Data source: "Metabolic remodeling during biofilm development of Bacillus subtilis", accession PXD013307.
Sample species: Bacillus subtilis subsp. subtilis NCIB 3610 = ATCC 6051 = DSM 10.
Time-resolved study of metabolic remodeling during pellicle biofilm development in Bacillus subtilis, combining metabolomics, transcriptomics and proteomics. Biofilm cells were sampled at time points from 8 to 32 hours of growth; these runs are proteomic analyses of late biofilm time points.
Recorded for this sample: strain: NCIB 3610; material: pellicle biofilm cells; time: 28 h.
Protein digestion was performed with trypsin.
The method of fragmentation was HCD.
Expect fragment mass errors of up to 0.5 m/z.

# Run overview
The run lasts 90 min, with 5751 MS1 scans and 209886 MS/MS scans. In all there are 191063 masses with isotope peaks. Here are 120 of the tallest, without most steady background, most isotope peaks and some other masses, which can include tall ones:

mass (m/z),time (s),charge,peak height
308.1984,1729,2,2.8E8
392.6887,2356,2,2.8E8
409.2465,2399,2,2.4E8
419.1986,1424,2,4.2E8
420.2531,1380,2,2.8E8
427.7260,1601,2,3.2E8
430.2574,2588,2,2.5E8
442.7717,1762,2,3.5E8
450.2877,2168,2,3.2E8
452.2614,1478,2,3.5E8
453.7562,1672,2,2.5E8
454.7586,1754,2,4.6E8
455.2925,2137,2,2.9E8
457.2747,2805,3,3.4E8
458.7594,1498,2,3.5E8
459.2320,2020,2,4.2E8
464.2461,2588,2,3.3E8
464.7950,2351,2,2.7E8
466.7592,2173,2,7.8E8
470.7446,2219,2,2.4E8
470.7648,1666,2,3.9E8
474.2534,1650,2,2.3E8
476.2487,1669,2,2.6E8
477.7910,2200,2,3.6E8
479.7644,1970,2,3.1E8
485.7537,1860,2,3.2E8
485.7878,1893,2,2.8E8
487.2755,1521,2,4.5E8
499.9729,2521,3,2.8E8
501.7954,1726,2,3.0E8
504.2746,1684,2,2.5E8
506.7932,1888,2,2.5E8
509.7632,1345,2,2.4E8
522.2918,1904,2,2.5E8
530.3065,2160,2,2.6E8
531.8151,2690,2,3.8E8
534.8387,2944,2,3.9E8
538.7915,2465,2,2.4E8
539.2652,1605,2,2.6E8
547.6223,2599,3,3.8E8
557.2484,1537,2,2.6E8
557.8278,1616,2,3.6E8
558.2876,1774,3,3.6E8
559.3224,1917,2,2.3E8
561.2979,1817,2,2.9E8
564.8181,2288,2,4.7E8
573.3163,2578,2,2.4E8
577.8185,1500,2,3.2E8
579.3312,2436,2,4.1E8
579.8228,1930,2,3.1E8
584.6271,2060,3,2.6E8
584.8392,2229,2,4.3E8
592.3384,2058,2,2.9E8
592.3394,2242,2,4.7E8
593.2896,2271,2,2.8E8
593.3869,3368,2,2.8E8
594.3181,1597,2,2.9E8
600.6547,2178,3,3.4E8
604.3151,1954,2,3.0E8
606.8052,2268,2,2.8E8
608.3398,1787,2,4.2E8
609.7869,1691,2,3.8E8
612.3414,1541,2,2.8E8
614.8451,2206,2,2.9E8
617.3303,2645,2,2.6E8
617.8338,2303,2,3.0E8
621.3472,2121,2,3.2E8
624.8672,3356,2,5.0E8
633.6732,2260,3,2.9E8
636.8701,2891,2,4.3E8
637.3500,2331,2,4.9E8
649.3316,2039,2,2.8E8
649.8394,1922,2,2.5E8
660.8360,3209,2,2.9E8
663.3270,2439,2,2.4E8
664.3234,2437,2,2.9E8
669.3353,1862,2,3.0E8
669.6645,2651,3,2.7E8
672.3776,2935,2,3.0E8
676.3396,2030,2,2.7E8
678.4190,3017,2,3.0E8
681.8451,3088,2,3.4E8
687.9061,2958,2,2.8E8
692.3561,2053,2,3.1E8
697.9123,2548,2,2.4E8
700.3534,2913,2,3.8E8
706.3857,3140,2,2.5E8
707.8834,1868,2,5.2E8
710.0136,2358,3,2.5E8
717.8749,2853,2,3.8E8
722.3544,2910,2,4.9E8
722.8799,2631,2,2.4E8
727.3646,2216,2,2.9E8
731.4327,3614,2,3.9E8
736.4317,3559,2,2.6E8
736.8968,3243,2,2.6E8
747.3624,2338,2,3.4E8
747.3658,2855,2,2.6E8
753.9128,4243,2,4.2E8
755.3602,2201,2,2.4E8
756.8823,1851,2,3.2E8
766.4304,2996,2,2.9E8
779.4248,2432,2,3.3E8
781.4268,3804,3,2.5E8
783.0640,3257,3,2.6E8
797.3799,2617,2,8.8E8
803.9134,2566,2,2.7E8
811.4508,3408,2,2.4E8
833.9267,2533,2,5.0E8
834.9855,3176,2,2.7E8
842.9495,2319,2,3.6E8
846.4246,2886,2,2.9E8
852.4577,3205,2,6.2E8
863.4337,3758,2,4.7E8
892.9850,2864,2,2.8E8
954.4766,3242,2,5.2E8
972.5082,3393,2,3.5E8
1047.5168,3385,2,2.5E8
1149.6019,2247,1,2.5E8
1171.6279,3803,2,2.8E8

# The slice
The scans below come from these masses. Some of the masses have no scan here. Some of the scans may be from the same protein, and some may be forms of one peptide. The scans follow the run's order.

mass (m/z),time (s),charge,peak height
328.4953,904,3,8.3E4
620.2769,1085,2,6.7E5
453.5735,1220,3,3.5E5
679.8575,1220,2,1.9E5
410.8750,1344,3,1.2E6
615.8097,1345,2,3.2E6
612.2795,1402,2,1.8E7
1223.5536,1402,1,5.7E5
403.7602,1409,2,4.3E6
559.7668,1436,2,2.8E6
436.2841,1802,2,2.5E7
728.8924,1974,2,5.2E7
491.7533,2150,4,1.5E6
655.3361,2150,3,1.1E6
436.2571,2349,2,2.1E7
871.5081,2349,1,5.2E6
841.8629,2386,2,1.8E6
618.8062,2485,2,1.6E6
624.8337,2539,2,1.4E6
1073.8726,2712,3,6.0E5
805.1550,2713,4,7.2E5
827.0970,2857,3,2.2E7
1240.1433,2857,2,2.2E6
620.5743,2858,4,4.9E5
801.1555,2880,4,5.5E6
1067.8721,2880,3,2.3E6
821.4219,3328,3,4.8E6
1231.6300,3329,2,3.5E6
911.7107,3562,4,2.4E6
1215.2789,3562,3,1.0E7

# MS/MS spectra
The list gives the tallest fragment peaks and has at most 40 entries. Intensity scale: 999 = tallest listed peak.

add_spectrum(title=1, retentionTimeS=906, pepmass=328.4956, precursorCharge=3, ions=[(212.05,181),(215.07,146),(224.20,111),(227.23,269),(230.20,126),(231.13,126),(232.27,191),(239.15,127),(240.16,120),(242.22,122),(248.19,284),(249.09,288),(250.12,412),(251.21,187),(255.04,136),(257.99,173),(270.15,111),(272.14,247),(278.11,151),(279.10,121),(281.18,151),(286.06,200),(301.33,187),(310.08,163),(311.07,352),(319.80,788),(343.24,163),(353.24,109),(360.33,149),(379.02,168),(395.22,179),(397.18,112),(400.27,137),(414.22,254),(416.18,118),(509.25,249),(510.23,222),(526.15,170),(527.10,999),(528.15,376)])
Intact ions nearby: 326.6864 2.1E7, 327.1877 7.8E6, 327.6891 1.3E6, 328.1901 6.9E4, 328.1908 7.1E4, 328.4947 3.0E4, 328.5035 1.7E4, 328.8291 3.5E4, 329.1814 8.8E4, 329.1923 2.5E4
Marked peaks: no ion series assigned
Ranked matches: none found

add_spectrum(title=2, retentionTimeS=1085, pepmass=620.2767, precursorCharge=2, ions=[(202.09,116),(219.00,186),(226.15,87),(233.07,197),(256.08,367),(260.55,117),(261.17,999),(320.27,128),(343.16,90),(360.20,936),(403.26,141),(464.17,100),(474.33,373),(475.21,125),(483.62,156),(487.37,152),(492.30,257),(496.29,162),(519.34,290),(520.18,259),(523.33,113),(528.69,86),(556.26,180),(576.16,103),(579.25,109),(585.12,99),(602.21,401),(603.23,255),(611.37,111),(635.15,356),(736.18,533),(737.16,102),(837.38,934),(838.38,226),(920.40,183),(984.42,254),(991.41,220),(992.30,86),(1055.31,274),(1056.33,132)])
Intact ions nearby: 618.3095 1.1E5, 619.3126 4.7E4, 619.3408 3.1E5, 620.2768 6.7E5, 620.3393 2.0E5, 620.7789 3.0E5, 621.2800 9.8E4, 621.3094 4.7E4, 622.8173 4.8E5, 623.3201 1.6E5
Marked peaks:
- b3, 256.08
- y3-NH3, 343.16
- y3, 360.20
- b4, 403.26
- parent-H2O++, 611.37
- y5, 635.15
- y6, 736.18
- y6 isotope, 737.16
- y7, 837.38
- y7 isotope, 838.38
- y8, 984.42
- y9, 1055.31
- y9 isotope, 1056.33
Ranked matches: {"ALAM[Oxidation]TTDC[Carbamidomethyl]NAR": "very high, 99%"}

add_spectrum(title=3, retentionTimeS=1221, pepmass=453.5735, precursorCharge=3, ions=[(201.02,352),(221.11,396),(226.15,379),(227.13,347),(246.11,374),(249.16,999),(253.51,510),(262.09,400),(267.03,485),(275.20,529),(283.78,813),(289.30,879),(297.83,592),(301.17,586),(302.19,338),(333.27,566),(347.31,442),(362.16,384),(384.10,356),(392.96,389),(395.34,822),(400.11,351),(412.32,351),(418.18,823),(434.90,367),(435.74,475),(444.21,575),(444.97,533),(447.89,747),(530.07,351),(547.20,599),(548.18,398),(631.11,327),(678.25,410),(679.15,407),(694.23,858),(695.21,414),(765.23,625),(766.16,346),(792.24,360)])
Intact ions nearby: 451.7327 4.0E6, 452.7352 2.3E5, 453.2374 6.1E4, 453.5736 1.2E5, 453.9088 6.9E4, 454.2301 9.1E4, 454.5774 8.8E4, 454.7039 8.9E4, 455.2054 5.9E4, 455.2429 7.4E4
Marked peaks:
- y2, 246.11
- b6++, 333.27
- y3, 347.31
- y4, 418.18
- y5, 547.20
- y6, 694.23
- y6 isotope, 695.21
- y7, 765.23
- y7 isotope, 766.16
Ranked matches: {"KEHQAAFEATVK": "very high, 99%"}

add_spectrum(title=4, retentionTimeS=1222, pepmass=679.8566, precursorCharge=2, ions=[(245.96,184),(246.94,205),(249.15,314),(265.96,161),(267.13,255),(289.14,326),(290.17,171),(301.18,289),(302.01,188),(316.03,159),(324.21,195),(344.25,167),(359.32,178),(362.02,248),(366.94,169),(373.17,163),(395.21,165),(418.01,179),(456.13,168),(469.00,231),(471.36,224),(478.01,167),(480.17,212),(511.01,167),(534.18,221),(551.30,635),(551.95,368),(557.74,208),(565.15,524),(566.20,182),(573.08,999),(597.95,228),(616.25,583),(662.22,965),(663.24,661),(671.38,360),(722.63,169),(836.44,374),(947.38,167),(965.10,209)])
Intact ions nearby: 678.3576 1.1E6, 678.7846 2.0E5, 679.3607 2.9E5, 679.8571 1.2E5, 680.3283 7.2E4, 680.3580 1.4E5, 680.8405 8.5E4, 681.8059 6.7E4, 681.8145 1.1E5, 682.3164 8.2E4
Marked peaks:
- y2, 245.96
- b3, 395.21
- b8++, 471.36
- y10++, 551.30
- y11++, 616.25
- y8, 836.44
Ranked matches: {"KEHQAAFEATVK": "high, 95%"}

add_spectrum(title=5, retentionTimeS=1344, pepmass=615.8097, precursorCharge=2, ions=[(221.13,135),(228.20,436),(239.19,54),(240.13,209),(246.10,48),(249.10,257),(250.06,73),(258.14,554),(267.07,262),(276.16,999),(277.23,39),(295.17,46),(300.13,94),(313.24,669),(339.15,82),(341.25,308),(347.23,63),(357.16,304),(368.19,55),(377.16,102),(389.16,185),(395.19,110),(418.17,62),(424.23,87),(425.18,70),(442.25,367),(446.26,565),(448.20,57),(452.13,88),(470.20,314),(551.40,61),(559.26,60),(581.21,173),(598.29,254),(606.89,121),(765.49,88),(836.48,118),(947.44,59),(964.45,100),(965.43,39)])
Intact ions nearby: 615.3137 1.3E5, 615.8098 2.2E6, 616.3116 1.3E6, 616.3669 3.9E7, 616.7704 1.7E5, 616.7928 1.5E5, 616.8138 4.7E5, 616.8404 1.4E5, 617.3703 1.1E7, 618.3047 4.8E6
Relative to scan 4, this peptide measures about 128.09 Da lighter. Shared peaks include scan 4's y2, y8 and y10++. Moved by the same mass: that scan's b3 to 267.07 (b2 here).
Marked peaks:
- y2-H2O, 228.20
- a2, 239.19
- y2, 246.10
- b2-H2O, 249.10
- b2, 267.07
- y3, 347.23
- b3-H2O, 377.16
- b3, 395.19
- y4, 418.17
- b4-H2O, 448.20
- y10++, 551.40
- parent-H2O++, 606.89
- y7, 765.49
- y8, 836.48
- y9-NH3, 947.44
- y9, 964.45
- y9 isotope, 965.43
Ranked matches: {"EHQAAFEATVK": "very high, 99%"}

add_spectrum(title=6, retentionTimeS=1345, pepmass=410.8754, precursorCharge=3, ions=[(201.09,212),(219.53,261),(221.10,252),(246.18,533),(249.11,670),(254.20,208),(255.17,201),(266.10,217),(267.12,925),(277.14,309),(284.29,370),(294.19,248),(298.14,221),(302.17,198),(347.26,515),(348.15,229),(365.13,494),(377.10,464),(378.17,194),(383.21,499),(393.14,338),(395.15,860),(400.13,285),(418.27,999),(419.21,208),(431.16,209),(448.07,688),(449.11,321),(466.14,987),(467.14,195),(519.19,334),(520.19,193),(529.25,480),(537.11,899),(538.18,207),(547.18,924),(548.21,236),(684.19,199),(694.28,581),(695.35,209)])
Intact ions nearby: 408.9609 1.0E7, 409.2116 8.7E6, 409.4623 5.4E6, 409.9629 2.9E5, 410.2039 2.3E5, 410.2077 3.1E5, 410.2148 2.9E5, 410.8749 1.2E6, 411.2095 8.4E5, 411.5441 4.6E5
Same neutral mass as scan 5, at another charge and at about the same time. The peaks in common include scan 5's b2, b3, y2, y3 and y4.
Marked peaks:
- y2, 246.18
- b2-H2O, 249.11
- b2, 267.12
- y3, 347.26
- b3-H2O, 377.10
- y7++, 383.21
- b3, 395.15
- y4, 418.27
- y4 isotope, 419.21
- b4, 466.14
- b4 isotope, 467.14
- y5, 547.18
- y5 isotope, 548.21
- b6, 684.19
- y6, 694.28
- y6 isotope, 695.35
Ranked matches: {"EHQAAFEATVK": "very high, 99%"}

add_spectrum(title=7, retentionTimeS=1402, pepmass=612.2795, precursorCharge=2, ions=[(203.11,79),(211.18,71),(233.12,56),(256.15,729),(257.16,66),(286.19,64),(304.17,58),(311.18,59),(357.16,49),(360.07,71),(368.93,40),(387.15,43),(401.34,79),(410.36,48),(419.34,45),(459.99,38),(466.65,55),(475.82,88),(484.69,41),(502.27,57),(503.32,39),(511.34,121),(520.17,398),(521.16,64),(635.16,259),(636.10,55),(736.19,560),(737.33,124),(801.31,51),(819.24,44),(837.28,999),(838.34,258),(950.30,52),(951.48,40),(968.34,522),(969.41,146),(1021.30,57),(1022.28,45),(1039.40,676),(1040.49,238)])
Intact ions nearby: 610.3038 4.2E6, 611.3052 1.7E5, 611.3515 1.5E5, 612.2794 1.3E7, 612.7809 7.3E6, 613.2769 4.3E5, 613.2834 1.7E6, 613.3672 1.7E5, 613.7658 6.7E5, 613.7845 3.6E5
Against scan 2, the neutral mass is about 15.99 Da lighter. Shared peaks include that scan's b3, y3, y5, y6 and y7. Moved by the same mass: that scan's b4 to 387.15, y8 to 968.34, y9 to 1039.40.
Marked peaks:
- b3, 256.15
- y3, 360.07
- b4, 387.15
- y7++, 419.34
- y8-H2O++, 475.82
- y8++, 484.69
- y9-H2O++, 511.34
- y4, 520.17
- y4 isotope, 521.16
- y5, 635.16
- y5 isotope, 636.10
- y6, 736.19
- y6 isotope, 737.33
- y7-H2O, 819.24
- y7, 837.28
- y7 isotope, 838.34
- y8-H2O, 950.30
- y8, 968.34
- y8 isotope, 969.41
- y9, 1039.40
- y9 isotope, 1040.49
Ranked matches: {"ALAMTTDC[Carbamidomethyl]NAR": "very high, 99%"}

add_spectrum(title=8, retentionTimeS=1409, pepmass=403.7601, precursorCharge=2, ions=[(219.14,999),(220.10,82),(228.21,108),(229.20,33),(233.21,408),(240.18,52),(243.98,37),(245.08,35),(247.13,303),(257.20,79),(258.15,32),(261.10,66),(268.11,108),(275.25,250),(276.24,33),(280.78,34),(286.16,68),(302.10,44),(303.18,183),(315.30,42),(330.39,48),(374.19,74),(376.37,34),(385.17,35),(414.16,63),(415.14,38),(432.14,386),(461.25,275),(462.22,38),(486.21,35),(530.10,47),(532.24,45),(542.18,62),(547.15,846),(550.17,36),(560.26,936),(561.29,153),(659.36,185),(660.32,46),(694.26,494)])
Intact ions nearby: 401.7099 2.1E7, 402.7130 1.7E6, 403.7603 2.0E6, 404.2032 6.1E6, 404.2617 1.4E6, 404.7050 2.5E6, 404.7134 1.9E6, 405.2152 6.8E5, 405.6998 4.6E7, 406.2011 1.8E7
Marked peaks:
- a2, 219.14
- b2, 247.13
- y2-H2O, 257.20
- y2, 275.25
- y3, 374.19
- y4, 461.25
- y4 isotope, 462.22
- b5, 532.24
- y5, 560.26
- y5 isotope, 561.29
- y6, 659.36
- b6, 660.32
Ranked matches: {"FVVSVKK": "very high, 99%"}

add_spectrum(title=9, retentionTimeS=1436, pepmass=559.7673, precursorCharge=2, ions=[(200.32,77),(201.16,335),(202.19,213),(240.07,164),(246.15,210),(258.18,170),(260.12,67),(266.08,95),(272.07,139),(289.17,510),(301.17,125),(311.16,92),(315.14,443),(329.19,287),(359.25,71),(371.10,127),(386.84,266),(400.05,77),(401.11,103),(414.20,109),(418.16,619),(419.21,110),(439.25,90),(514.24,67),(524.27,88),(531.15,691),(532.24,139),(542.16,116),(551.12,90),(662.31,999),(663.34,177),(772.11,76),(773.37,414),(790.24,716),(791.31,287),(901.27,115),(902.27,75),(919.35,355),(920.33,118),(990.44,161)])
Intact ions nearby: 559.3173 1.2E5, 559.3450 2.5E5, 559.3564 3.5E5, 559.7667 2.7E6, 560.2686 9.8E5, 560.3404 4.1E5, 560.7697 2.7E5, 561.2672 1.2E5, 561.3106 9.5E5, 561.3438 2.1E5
Marked peaks:
- y2-NH3, 272.07
- y2, 289.17
- a4, 301.17
- b4-H2O, 311.16
- b4, 329.19
- y6-H2O++, 386.84
- y3-H2O, 400.05
- y3-NH3, 401.11
- y3, 418.16
- y3 isotope, 419.21
- b5-H2O, 439.25
- y4-NH3, 514.24
- y4 or y9++, 531.15
- y5, 662.31
- y5 isotope, 663.34
- y6-NH3, 773.37
- y6, 790.24
- y6 isotope, 791.31
- y7, 919.35
- y7 isotope, 920.33
- y8, 990.44
Ranked matches: {"GAAEQMIENR": "very high, 99%"}

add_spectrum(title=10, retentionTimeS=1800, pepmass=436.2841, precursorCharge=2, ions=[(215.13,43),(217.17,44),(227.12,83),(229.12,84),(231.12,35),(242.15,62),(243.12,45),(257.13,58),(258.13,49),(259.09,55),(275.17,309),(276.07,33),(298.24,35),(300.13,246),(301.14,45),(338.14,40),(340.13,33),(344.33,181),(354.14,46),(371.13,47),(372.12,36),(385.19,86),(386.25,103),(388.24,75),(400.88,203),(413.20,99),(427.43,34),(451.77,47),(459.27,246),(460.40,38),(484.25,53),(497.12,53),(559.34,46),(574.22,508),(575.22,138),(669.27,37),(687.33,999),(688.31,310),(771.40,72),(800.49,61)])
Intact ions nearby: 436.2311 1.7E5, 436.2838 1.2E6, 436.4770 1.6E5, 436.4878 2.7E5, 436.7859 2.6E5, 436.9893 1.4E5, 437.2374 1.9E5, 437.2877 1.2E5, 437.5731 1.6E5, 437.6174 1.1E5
Marked peaks:
- y2-H2O, 257.13
- y2, 275.17
- b3, 298.24
- y6++, 344.33
- y3-NH3, 371.13
- a4, 385.19
- y3, 388.24
- y7++, 400.88
- b4, 413.20
- y4, 459.27
- y4 isotope, 460.40
- b5, 484.25
- y5, 574.22
- y5 isotope, 575.22
- y6, 687.33
- y6 isotope, 688.31
- y7, 800.49
Ranked matches: {"ALLDAIKK": "very high, 99%"}

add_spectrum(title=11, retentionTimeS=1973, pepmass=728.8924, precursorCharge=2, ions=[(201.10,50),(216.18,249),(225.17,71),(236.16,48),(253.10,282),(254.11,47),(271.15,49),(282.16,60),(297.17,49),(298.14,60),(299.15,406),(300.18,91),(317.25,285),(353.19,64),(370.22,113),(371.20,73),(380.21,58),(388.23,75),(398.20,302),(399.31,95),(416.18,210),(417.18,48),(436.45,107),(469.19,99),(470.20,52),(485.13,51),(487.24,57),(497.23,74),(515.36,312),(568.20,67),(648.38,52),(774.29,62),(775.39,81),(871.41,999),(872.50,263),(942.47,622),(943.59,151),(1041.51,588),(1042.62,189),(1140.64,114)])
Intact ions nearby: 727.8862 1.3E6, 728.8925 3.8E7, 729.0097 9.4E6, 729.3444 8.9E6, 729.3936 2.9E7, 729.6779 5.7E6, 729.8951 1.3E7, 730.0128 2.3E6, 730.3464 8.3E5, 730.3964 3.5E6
Marked peaks:
- b2, 216.18
- y2-NH3, 271.15
- b3-H2O, 299.15
- b3, 317.25
- y3-NH3, 370.22
- a4, 388.23
- b4-H2O, 398.20
- b4, 416.18
- b4 isotope, 417.18
- y9++, 436.45
- a5, 487.24
- y5 or b5, 515.36
- b6-H2O, 568.20
- y8, 774.29
- y9, 871.41
- y9 isotope, 872.50
- y10, 942.47
- y10 isotope, 943.59
- y11, 1041.51
- y11 isotope, 1042.62
- y12, 1140.64
Ranked matches: {"TNTVVAPGSDAGVLR": "very high, 99%"}

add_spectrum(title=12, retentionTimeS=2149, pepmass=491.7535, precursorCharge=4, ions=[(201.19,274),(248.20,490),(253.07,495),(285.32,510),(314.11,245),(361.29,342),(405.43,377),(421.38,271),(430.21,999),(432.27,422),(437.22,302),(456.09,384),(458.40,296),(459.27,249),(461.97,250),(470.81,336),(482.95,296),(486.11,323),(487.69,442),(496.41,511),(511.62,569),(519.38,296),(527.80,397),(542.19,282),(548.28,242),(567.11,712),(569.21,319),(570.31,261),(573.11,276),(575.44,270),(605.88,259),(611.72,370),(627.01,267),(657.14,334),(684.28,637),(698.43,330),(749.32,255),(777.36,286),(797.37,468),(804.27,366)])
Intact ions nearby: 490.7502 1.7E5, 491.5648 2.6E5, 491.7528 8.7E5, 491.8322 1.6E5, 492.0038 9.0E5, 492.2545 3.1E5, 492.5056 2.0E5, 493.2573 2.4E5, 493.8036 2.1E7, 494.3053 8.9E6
Marked peaks:
- y2, 248.20
- y5++, 285.32
- b5++ or b8+++, 314.11
- y3, 361.29
- y4, 432.27
- y8++, 456.09
- b8++, 470.81
- b9++ or y14+++, 527.80
- y10++, 548.28
- y5, 569.21
- b15+++, 573.11
- b10-H2O++, 575.44
- y16+++, 611.72
- b5, 627.01
- y6, 684.28
- b12++, 698.43
- y7, 797.37
Ranked matches: {"MDHDKLEANLLDHALTK": "very high, 99%"}

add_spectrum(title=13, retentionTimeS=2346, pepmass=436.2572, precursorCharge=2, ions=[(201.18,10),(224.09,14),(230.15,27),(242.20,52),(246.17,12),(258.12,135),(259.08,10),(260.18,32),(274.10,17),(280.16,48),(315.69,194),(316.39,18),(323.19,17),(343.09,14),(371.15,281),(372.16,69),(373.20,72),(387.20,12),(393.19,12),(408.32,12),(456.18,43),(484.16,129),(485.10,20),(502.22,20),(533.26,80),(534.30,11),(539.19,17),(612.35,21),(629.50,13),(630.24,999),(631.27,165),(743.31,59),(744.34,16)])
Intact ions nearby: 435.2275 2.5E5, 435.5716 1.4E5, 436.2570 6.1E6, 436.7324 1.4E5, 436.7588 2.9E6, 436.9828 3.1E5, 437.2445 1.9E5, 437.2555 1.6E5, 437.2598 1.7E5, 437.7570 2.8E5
Marked peaks:
- y2, 260.18
- y5++, 315.69
- y3, 373.20
- y4, 533.26
- y4 isotope, 534.30
- y5, 630.24
- y5 isotope, 631.27
- y6, 743.31
- y6 isotope, 744.34
Ranked matches: {"GAIPC[Carbamidomethyl]LLK": "very high, 99%"}

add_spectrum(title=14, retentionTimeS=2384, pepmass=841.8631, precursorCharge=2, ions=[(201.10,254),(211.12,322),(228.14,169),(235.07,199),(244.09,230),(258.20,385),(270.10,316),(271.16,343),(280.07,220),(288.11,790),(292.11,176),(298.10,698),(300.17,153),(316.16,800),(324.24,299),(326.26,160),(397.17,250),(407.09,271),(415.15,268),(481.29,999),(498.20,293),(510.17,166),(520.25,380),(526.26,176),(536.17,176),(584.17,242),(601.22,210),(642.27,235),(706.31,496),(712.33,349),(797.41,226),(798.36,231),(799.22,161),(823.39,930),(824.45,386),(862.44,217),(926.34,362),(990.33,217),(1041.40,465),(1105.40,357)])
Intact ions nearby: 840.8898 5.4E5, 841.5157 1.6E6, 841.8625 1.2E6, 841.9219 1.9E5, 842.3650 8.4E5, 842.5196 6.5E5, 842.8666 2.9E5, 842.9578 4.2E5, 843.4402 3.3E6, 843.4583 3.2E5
Marked peaks:
- a2, 288.11
- b2-H2O, 298.10
- b2, 316.16
- b3-H2O, 397.17
- b3, 415.15
- y4, 584.17
- y6, 862.44
- y7, 990.33
- y8, 1105.40
Ranked matches: {"EWVYDQYDYM[Oxidation]VR": "very high, 99%"}

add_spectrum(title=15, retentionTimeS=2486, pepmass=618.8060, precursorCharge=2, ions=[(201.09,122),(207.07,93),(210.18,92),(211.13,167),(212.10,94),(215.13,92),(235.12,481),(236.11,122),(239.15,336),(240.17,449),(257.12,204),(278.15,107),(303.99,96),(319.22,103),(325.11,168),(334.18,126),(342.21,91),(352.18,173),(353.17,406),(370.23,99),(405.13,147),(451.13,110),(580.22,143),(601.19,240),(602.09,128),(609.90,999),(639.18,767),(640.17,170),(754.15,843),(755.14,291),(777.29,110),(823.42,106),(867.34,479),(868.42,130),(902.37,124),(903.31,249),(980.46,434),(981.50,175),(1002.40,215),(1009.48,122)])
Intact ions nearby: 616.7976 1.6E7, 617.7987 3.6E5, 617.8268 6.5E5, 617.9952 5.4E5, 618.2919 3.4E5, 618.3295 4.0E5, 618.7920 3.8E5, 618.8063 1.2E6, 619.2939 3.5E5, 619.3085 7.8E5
Marked peaks:
- b2-H2O, 239.15
- b2-NH3, 240.17
- b2, 257.12
- y2, 303.99
- a3, 342.21
- b3-H2O, 352.18
- b3-NH3, 353.17
- b3, 370.23
- y3, 451.13
- b5-H2O, 580.22
- parent-H2O++, 609.90
- y5, 639.18
- y5 isotope, 640.17
- y6, 754.15
- y6 isotope, 755.14
- y7, 867.34
- y7 isotope, 868.42
- y8, 980.46
- y8 isotope, 981.50
Ranked matches: {"QQLIDGMFER": "very high, 99%"}

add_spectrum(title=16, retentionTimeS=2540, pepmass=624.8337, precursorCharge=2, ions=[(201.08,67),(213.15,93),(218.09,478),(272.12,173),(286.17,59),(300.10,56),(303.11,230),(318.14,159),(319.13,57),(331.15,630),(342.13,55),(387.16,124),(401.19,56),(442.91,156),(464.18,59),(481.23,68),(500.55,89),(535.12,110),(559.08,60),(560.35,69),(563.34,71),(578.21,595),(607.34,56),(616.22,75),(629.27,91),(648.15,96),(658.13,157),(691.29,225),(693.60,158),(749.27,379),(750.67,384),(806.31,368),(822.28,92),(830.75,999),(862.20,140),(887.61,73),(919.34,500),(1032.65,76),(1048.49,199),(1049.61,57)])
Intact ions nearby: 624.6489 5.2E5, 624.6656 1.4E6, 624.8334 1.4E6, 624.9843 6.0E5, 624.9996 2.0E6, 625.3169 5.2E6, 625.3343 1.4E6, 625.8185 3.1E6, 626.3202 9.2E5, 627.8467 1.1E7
Marked peaks:
- b2, 201.08
- b3, 387.16
- y5, 535.12
- y6, 648.15
- y7, 749.27
- y8, 862.20
- y9, 1048.49
- y9 isotope, 1049.61
Ranked matches: {"TVWITLSESGR": "high, 90%"}

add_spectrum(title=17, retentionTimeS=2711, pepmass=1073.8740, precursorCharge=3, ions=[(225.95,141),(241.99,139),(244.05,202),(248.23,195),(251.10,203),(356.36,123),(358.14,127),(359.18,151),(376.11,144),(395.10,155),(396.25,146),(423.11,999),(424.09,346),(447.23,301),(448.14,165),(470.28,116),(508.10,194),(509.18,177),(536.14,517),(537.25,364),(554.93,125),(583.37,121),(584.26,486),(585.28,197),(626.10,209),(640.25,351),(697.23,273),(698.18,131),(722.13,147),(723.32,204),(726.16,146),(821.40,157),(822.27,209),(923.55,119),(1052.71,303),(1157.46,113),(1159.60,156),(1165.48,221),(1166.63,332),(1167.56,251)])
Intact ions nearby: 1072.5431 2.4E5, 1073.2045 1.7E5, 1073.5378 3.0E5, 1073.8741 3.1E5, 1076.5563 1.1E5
Marked peaks:
- y2, 248.23
- y3-H2O, 358.14
- y3-NH3, 359.18
- y3, 376.11
- a4, 395.10
- b4, 423.11
- b4 isotope, 424.09
- y4, 447.23
- b5, 536.14
- b11++, 554.93
- b12++, 583.37
- y5, 584.26
- y5 isotope, 585.28
- b13++, 640.25
- y6, 697.23
- y6 isotope, 698.18
- b8, 821.40
- y10, 1157.46
- b12, 1165.48
Ranked matches: {"DAVHIGEVTADGILAIQNQDGQQM[Oxidation]IHAQTK picked at isotope +2": "high, 85%", "none of these": "very low, 15%"}

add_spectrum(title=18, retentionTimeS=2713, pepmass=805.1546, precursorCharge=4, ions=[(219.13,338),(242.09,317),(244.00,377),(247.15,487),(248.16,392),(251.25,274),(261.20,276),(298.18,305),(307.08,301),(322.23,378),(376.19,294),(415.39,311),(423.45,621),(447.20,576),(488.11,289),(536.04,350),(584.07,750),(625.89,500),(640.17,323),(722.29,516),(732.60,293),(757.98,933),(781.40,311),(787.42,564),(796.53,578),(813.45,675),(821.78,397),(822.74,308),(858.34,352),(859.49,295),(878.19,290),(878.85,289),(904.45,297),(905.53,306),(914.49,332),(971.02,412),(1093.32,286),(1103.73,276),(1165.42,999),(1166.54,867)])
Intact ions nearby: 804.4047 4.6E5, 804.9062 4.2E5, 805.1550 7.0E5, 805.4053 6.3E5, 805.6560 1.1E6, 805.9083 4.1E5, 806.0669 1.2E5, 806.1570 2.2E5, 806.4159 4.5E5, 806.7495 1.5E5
Marked peaks:
- y3, 376.19
- y4, 447.20
- b5, 536.04
- y5, 584.07
- b7, 722.29
- y13++, 757.98
- y15++, 878.19
- b9-H2O, 904.45
- b12, 1165.42
- b12 isotope, 1166.54
Ranked matches: {"DAVHIGEVTADGILAIQNQDGQQM[Oxidation]IHAQTK": "high, 90%"}

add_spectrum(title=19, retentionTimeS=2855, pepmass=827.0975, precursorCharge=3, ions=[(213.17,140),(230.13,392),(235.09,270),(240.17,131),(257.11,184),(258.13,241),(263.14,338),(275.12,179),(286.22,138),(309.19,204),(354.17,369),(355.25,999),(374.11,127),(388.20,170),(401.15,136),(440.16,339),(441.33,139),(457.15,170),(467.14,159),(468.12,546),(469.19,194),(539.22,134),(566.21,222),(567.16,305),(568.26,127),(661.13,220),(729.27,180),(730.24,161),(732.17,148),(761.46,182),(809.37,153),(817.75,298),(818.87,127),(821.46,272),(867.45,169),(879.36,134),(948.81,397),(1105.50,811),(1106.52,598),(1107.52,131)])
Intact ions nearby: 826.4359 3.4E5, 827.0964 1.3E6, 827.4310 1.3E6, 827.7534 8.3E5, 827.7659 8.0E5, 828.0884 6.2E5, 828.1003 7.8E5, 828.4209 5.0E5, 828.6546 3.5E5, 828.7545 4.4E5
Marked peaks:
- b3, 257.11
- y2-NH3, 258.13
- y2, 275.12
- b4-H2O, 354.17
- b7++, 374.11
- y3, 388.20
- y8++, 440.16
- a5, 457.15
- b5-H2O, 467.14
- b5-NH3, 468.12
- b5-NH3 isotope, 469.19
- b6-H2O, 566.21
- b7-H2O, 729.27
- y13++ or y7, 732.17
- y15++, 817.75
- y16++, 867.45
- y8, 879.36
- y17++, 948.81
- y10, 1105.50
- y10 isotope, 1106.52
Ranked matches: {"QAGDLVYVIGETKPEFAGSELQK": "high, 90%"}

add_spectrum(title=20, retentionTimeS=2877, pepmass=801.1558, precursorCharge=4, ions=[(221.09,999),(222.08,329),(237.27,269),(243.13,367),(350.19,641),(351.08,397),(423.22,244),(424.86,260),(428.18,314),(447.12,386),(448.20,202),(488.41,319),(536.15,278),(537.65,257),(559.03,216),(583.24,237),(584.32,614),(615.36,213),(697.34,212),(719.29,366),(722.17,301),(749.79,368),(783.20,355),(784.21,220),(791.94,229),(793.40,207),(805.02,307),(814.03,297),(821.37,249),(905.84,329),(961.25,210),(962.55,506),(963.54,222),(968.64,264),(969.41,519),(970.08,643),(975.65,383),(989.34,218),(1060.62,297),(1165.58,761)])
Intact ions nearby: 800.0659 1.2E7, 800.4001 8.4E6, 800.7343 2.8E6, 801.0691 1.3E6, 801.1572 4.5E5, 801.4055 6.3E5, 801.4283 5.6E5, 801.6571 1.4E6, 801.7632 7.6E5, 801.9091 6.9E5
Compared with scan 18, this peptide measures about 16.00 Da lighter. Shared peaks include that scan's b5, b7, b12, y4 and y5. Shifted by that mass, divided by the ion's charge: that scan's y13++ to 749.79.
Marked peaks:
- b4, 423.22
- y4, 447.12
- b5, 536.15
- b12++, 583.24
- y5, 584.32
- y6, 697.34
- b7, 722.17
- y13++, 749.79
- a8, 793.40
- y14++, 814.03
- b8, 821.37
- y16++, 905.84
- y17++, 962.55
- b12, 1165.58
Ranked matches: {"DAVHIGEVTADGILAIQNQDGQQMIHAQTK": "high, 90%"}

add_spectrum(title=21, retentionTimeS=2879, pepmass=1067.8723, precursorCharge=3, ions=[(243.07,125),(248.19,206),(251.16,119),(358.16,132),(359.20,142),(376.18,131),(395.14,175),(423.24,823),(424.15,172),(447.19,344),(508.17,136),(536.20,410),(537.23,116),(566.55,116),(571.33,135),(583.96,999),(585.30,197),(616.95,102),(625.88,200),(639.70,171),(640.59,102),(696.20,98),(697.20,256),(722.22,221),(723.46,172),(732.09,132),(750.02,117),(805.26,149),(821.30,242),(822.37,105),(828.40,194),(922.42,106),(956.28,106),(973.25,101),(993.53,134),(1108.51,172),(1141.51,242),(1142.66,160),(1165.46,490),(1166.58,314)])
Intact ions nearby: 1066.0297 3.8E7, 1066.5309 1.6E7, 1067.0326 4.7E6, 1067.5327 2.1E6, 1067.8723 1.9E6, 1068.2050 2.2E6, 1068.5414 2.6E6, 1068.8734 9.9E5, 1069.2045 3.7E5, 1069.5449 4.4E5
The same neutral mass as scan 20, at another charge and at about the same time. Shared peaks include scan 20's b4, b5, b7, b8, b12, y4, y6 and y13++.
Marked peaks:
- y2, 248.19
- y3-H2O, 358.16
- y3-NH3, 359.20
- y3, 376.18
- a4, 395.14
- b4, 423.24
- b4 isotope, 424.15
- y4, 447.19
- a5, 508.17
- b5, 536.20
- b5 isotope, 537.23
- y10++, 571.33
- b13++, 639.70
- b14++, 696.20
- y6, 697.20
- b7, 722.22
- b15++, 732.09
- y13++, 750.02
- b8, 821.30
- b8 isotope, 822.37
- y7, 828.40
- b9, 922.42
- b10, 993.53
- b11, 1108.51
- y10, 1141.51
- y10 isotope, 1142.66
- b12, 1165.46
- b12 isotope, 1166.58
Ranked matches: {"DAVHIGEVTADGILAIQNQDGQQMIHAQTK": "very high, 99%"}

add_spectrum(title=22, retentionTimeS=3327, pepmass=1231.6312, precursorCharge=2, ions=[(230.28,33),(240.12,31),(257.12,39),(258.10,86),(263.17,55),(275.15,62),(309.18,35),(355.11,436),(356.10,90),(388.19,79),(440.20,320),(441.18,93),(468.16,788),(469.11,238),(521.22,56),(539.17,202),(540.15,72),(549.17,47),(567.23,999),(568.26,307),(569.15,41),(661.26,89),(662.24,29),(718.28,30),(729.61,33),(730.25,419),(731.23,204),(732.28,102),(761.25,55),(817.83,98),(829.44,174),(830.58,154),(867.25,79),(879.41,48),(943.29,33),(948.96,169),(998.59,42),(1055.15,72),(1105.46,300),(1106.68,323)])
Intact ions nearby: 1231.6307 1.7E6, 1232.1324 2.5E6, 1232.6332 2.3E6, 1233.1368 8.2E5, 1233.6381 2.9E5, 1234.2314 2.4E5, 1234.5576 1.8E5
Relative to scan 19, the neutral mass is about 17.02 Da lighter. Shared peaks include that scan's y2, y3, y8, y10, y15++ and y17++. Moved by the same mass: scan 19's b3 to 240.12.
Marked peaks:
- b3, 240.12
- y2-H2O, 257.12
- y2-NH3, 258.10
- y2, 275.15
- b4, 355.11
- b4 isotope, 356.10
- y3, 388.19
- a5, 440.20
- b5, 468.16
- b5 isotope, 469.11
- a6, 539.17
- b6-H2O, 549.17
- b6, 567.23
- b6 isotope, 568.26
- y6, 661.26
- y6 isotope, 662.24
- b7, 730.25
- b7 isotope, 731.23
- y15++, 817.83
- b8, 829.44
- y8, 879.41
- y17++, 948.96
- y10, 1105.46
Ranked matches: {"[Gln->pyro-Glu]-QAGDLVYVIGETKPEFAGSELQK": "very high, 99%"}

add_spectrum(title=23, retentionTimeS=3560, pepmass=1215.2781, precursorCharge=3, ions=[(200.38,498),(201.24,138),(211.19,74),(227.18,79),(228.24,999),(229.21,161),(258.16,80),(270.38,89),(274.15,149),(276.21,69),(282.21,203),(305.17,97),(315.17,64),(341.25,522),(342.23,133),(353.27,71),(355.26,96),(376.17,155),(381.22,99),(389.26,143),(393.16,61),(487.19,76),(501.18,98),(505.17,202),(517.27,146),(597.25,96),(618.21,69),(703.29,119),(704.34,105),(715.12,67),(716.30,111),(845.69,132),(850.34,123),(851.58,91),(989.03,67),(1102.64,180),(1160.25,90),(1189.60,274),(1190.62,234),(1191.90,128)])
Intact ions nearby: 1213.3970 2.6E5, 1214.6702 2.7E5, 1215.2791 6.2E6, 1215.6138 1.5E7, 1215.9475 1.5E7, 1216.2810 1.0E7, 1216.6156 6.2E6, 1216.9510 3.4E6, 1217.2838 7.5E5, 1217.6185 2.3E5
Marked peaks:
- b2-NH3, 211.19
- b2, 228.24
- y2-H2O, 258.16
- y2, 276.21
- b3, 341.25
- y3, 389.26
- b4, 501.18
- y4, 517.27
- y5, 703.29
- b7, 716.30
- y6, 850.34
- y9, 1189.60
- y9 isotope, 1190.62
Ranked matches: {"NIIC[Carbamidomethyl]SGAEPLAVTDNLNFGNPEKPEIFWQIEK": "high, 90%"}

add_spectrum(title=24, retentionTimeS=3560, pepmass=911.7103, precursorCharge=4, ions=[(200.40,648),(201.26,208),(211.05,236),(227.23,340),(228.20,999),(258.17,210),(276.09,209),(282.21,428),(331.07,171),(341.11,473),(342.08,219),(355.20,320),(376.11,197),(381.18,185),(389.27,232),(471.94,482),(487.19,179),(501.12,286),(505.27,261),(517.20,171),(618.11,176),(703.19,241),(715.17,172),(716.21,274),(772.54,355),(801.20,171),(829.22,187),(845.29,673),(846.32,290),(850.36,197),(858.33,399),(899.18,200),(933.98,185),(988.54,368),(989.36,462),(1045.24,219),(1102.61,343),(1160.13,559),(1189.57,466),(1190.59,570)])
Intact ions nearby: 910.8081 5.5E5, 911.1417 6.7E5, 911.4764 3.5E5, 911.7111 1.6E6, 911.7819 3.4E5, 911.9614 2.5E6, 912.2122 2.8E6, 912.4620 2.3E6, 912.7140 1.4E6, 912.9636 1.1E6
The same neutral mass as scan 23, in a different charge state and at about the same time. Shared peaks include scan 23's b4, b7, y2, y3, y4, y5, y6 and y9.
Marked peaks:
- b2-NH3, 211.05
- y2, 276.09
- b3, 341.11
- y3, 389.27
- b4, 501.12
- y4, 517.20
- y5, 703.19
- b7, 716.21
- y12++, 772.54
- b8, 845.29
- b8 isotope, 846.32
- y6, 850.36
- y24+++, 933.98
- y16++, 988.54
- y17++, 1045.24
- y9, 1189.57
Ranked matches: {"NIIC[Carbamidomethyl]SGAEPLAVTDNLNFGNPEKPEIFWQIEK": "very high, 99%"}

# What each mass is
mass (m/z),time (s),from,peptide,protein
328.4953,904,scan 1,not assigned,-
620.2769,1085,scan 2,ALAM[Oxidation]TTDC[Carbamidomethyl]NAR,purL
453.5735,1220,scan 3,KEHQAAFEATVK,purL
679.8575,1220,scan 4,KEHQAAFEATVK,purL
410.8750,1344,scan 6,EHQAAFEATVK,purL
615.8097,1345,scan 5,EHQAAFEATVK,purL
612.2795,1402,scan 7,ALAMTTDC[Carbamidomethyl]NAR,purL
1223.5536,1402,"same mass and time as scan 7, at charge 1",ALAMTTDC[Carbamidomethyl]NAR,purL
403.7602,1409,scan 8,FVVSVKK,purL
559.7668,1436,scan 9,GAAEQMIENR,ywhA
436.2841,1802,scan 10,ALLDAIKK,purL
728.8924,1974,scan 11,TNTVVAPGSDAGVLR,purL
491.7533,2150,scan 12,MDHDKLEANLLDHALTK,ywhA
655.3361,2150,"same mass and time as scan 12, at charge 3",MDHDKLEANLLDHALTK,ywhA
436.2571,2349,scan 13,GAIPC[Carbamidomethyl]LLK,purL
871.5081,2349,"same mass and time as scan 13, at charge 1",GAIPC[Carbamidomethyl]LLK,purL
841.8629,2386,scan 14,EWVYDQYDYM[Oxidation]VR,purL
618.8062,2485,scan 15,QQLIDGMFER,ywhA
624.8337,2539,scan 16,TVWITLSESGR,ywhA
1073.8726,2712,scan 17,DAVHIGEVTADGILAIQNQDGQQM[Oxidation]IHAQTK picked at isotope +2,purL
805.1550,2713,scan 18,DAVHIGEVTADGILAIQNQDGQQM[Oxidation]IHAQTK,purL
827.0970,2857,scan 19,QAGDLVYVIGETKPEFAGSELQK,purL
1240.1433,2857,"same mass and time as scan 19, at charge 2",QAGDLVYVIGETKPEFAGSELQK,purL
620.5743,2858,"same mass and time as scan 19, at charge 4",QAGDLVYVIGETKPEFAGSELQK,purL
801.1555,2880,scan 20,DAVHIGEVTADGILAIQNQDGQQMIHAQTK,purL
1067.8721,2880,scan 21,DAVHIGEVTADGILAIQNQDGQQMIHAQTK,purL
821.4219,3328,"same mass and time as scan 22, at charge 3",[Gln->pyro-Glu]-QAGDLVYVIGETKPEFAGSELQK,purL
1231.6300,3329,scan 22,[Gln->pyro-Glu]-QAGDLVYVIGETKPEFAGSELQK,purL
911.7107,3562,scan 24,NIIC[Carbamidomethyl]SGAEPLAVTDNLNFGNPEKPEIFWQIEK,purL
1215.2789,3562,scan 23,NIIC[Carbamidomethyl]SGAEPLAVTDNLNFGNPEKPEIFWQIEK,purL

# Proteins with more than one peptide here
- Scans 2, 3, 4, 5, 6, 7, 8, 10, 11, 13, 14, 17, 18, 19, 20, 21, 22, 23 and 24: 11 peptides of Phosphoribosylformylglycinamidine synthase subunit PurL (purL, P12042). These scans cover residues 424-450, 457-467, 487-518, 575-597, 621-628, 677-724 and 732-739 of its 742 residues.
- Scans 9, 12, 15 and 16: 4 peptides of Uncharacterized HTH-type transcriptional regulator YwhA (ywhA, P70993). These scans cover residues 1-17 and 91-121 of its 139 residues.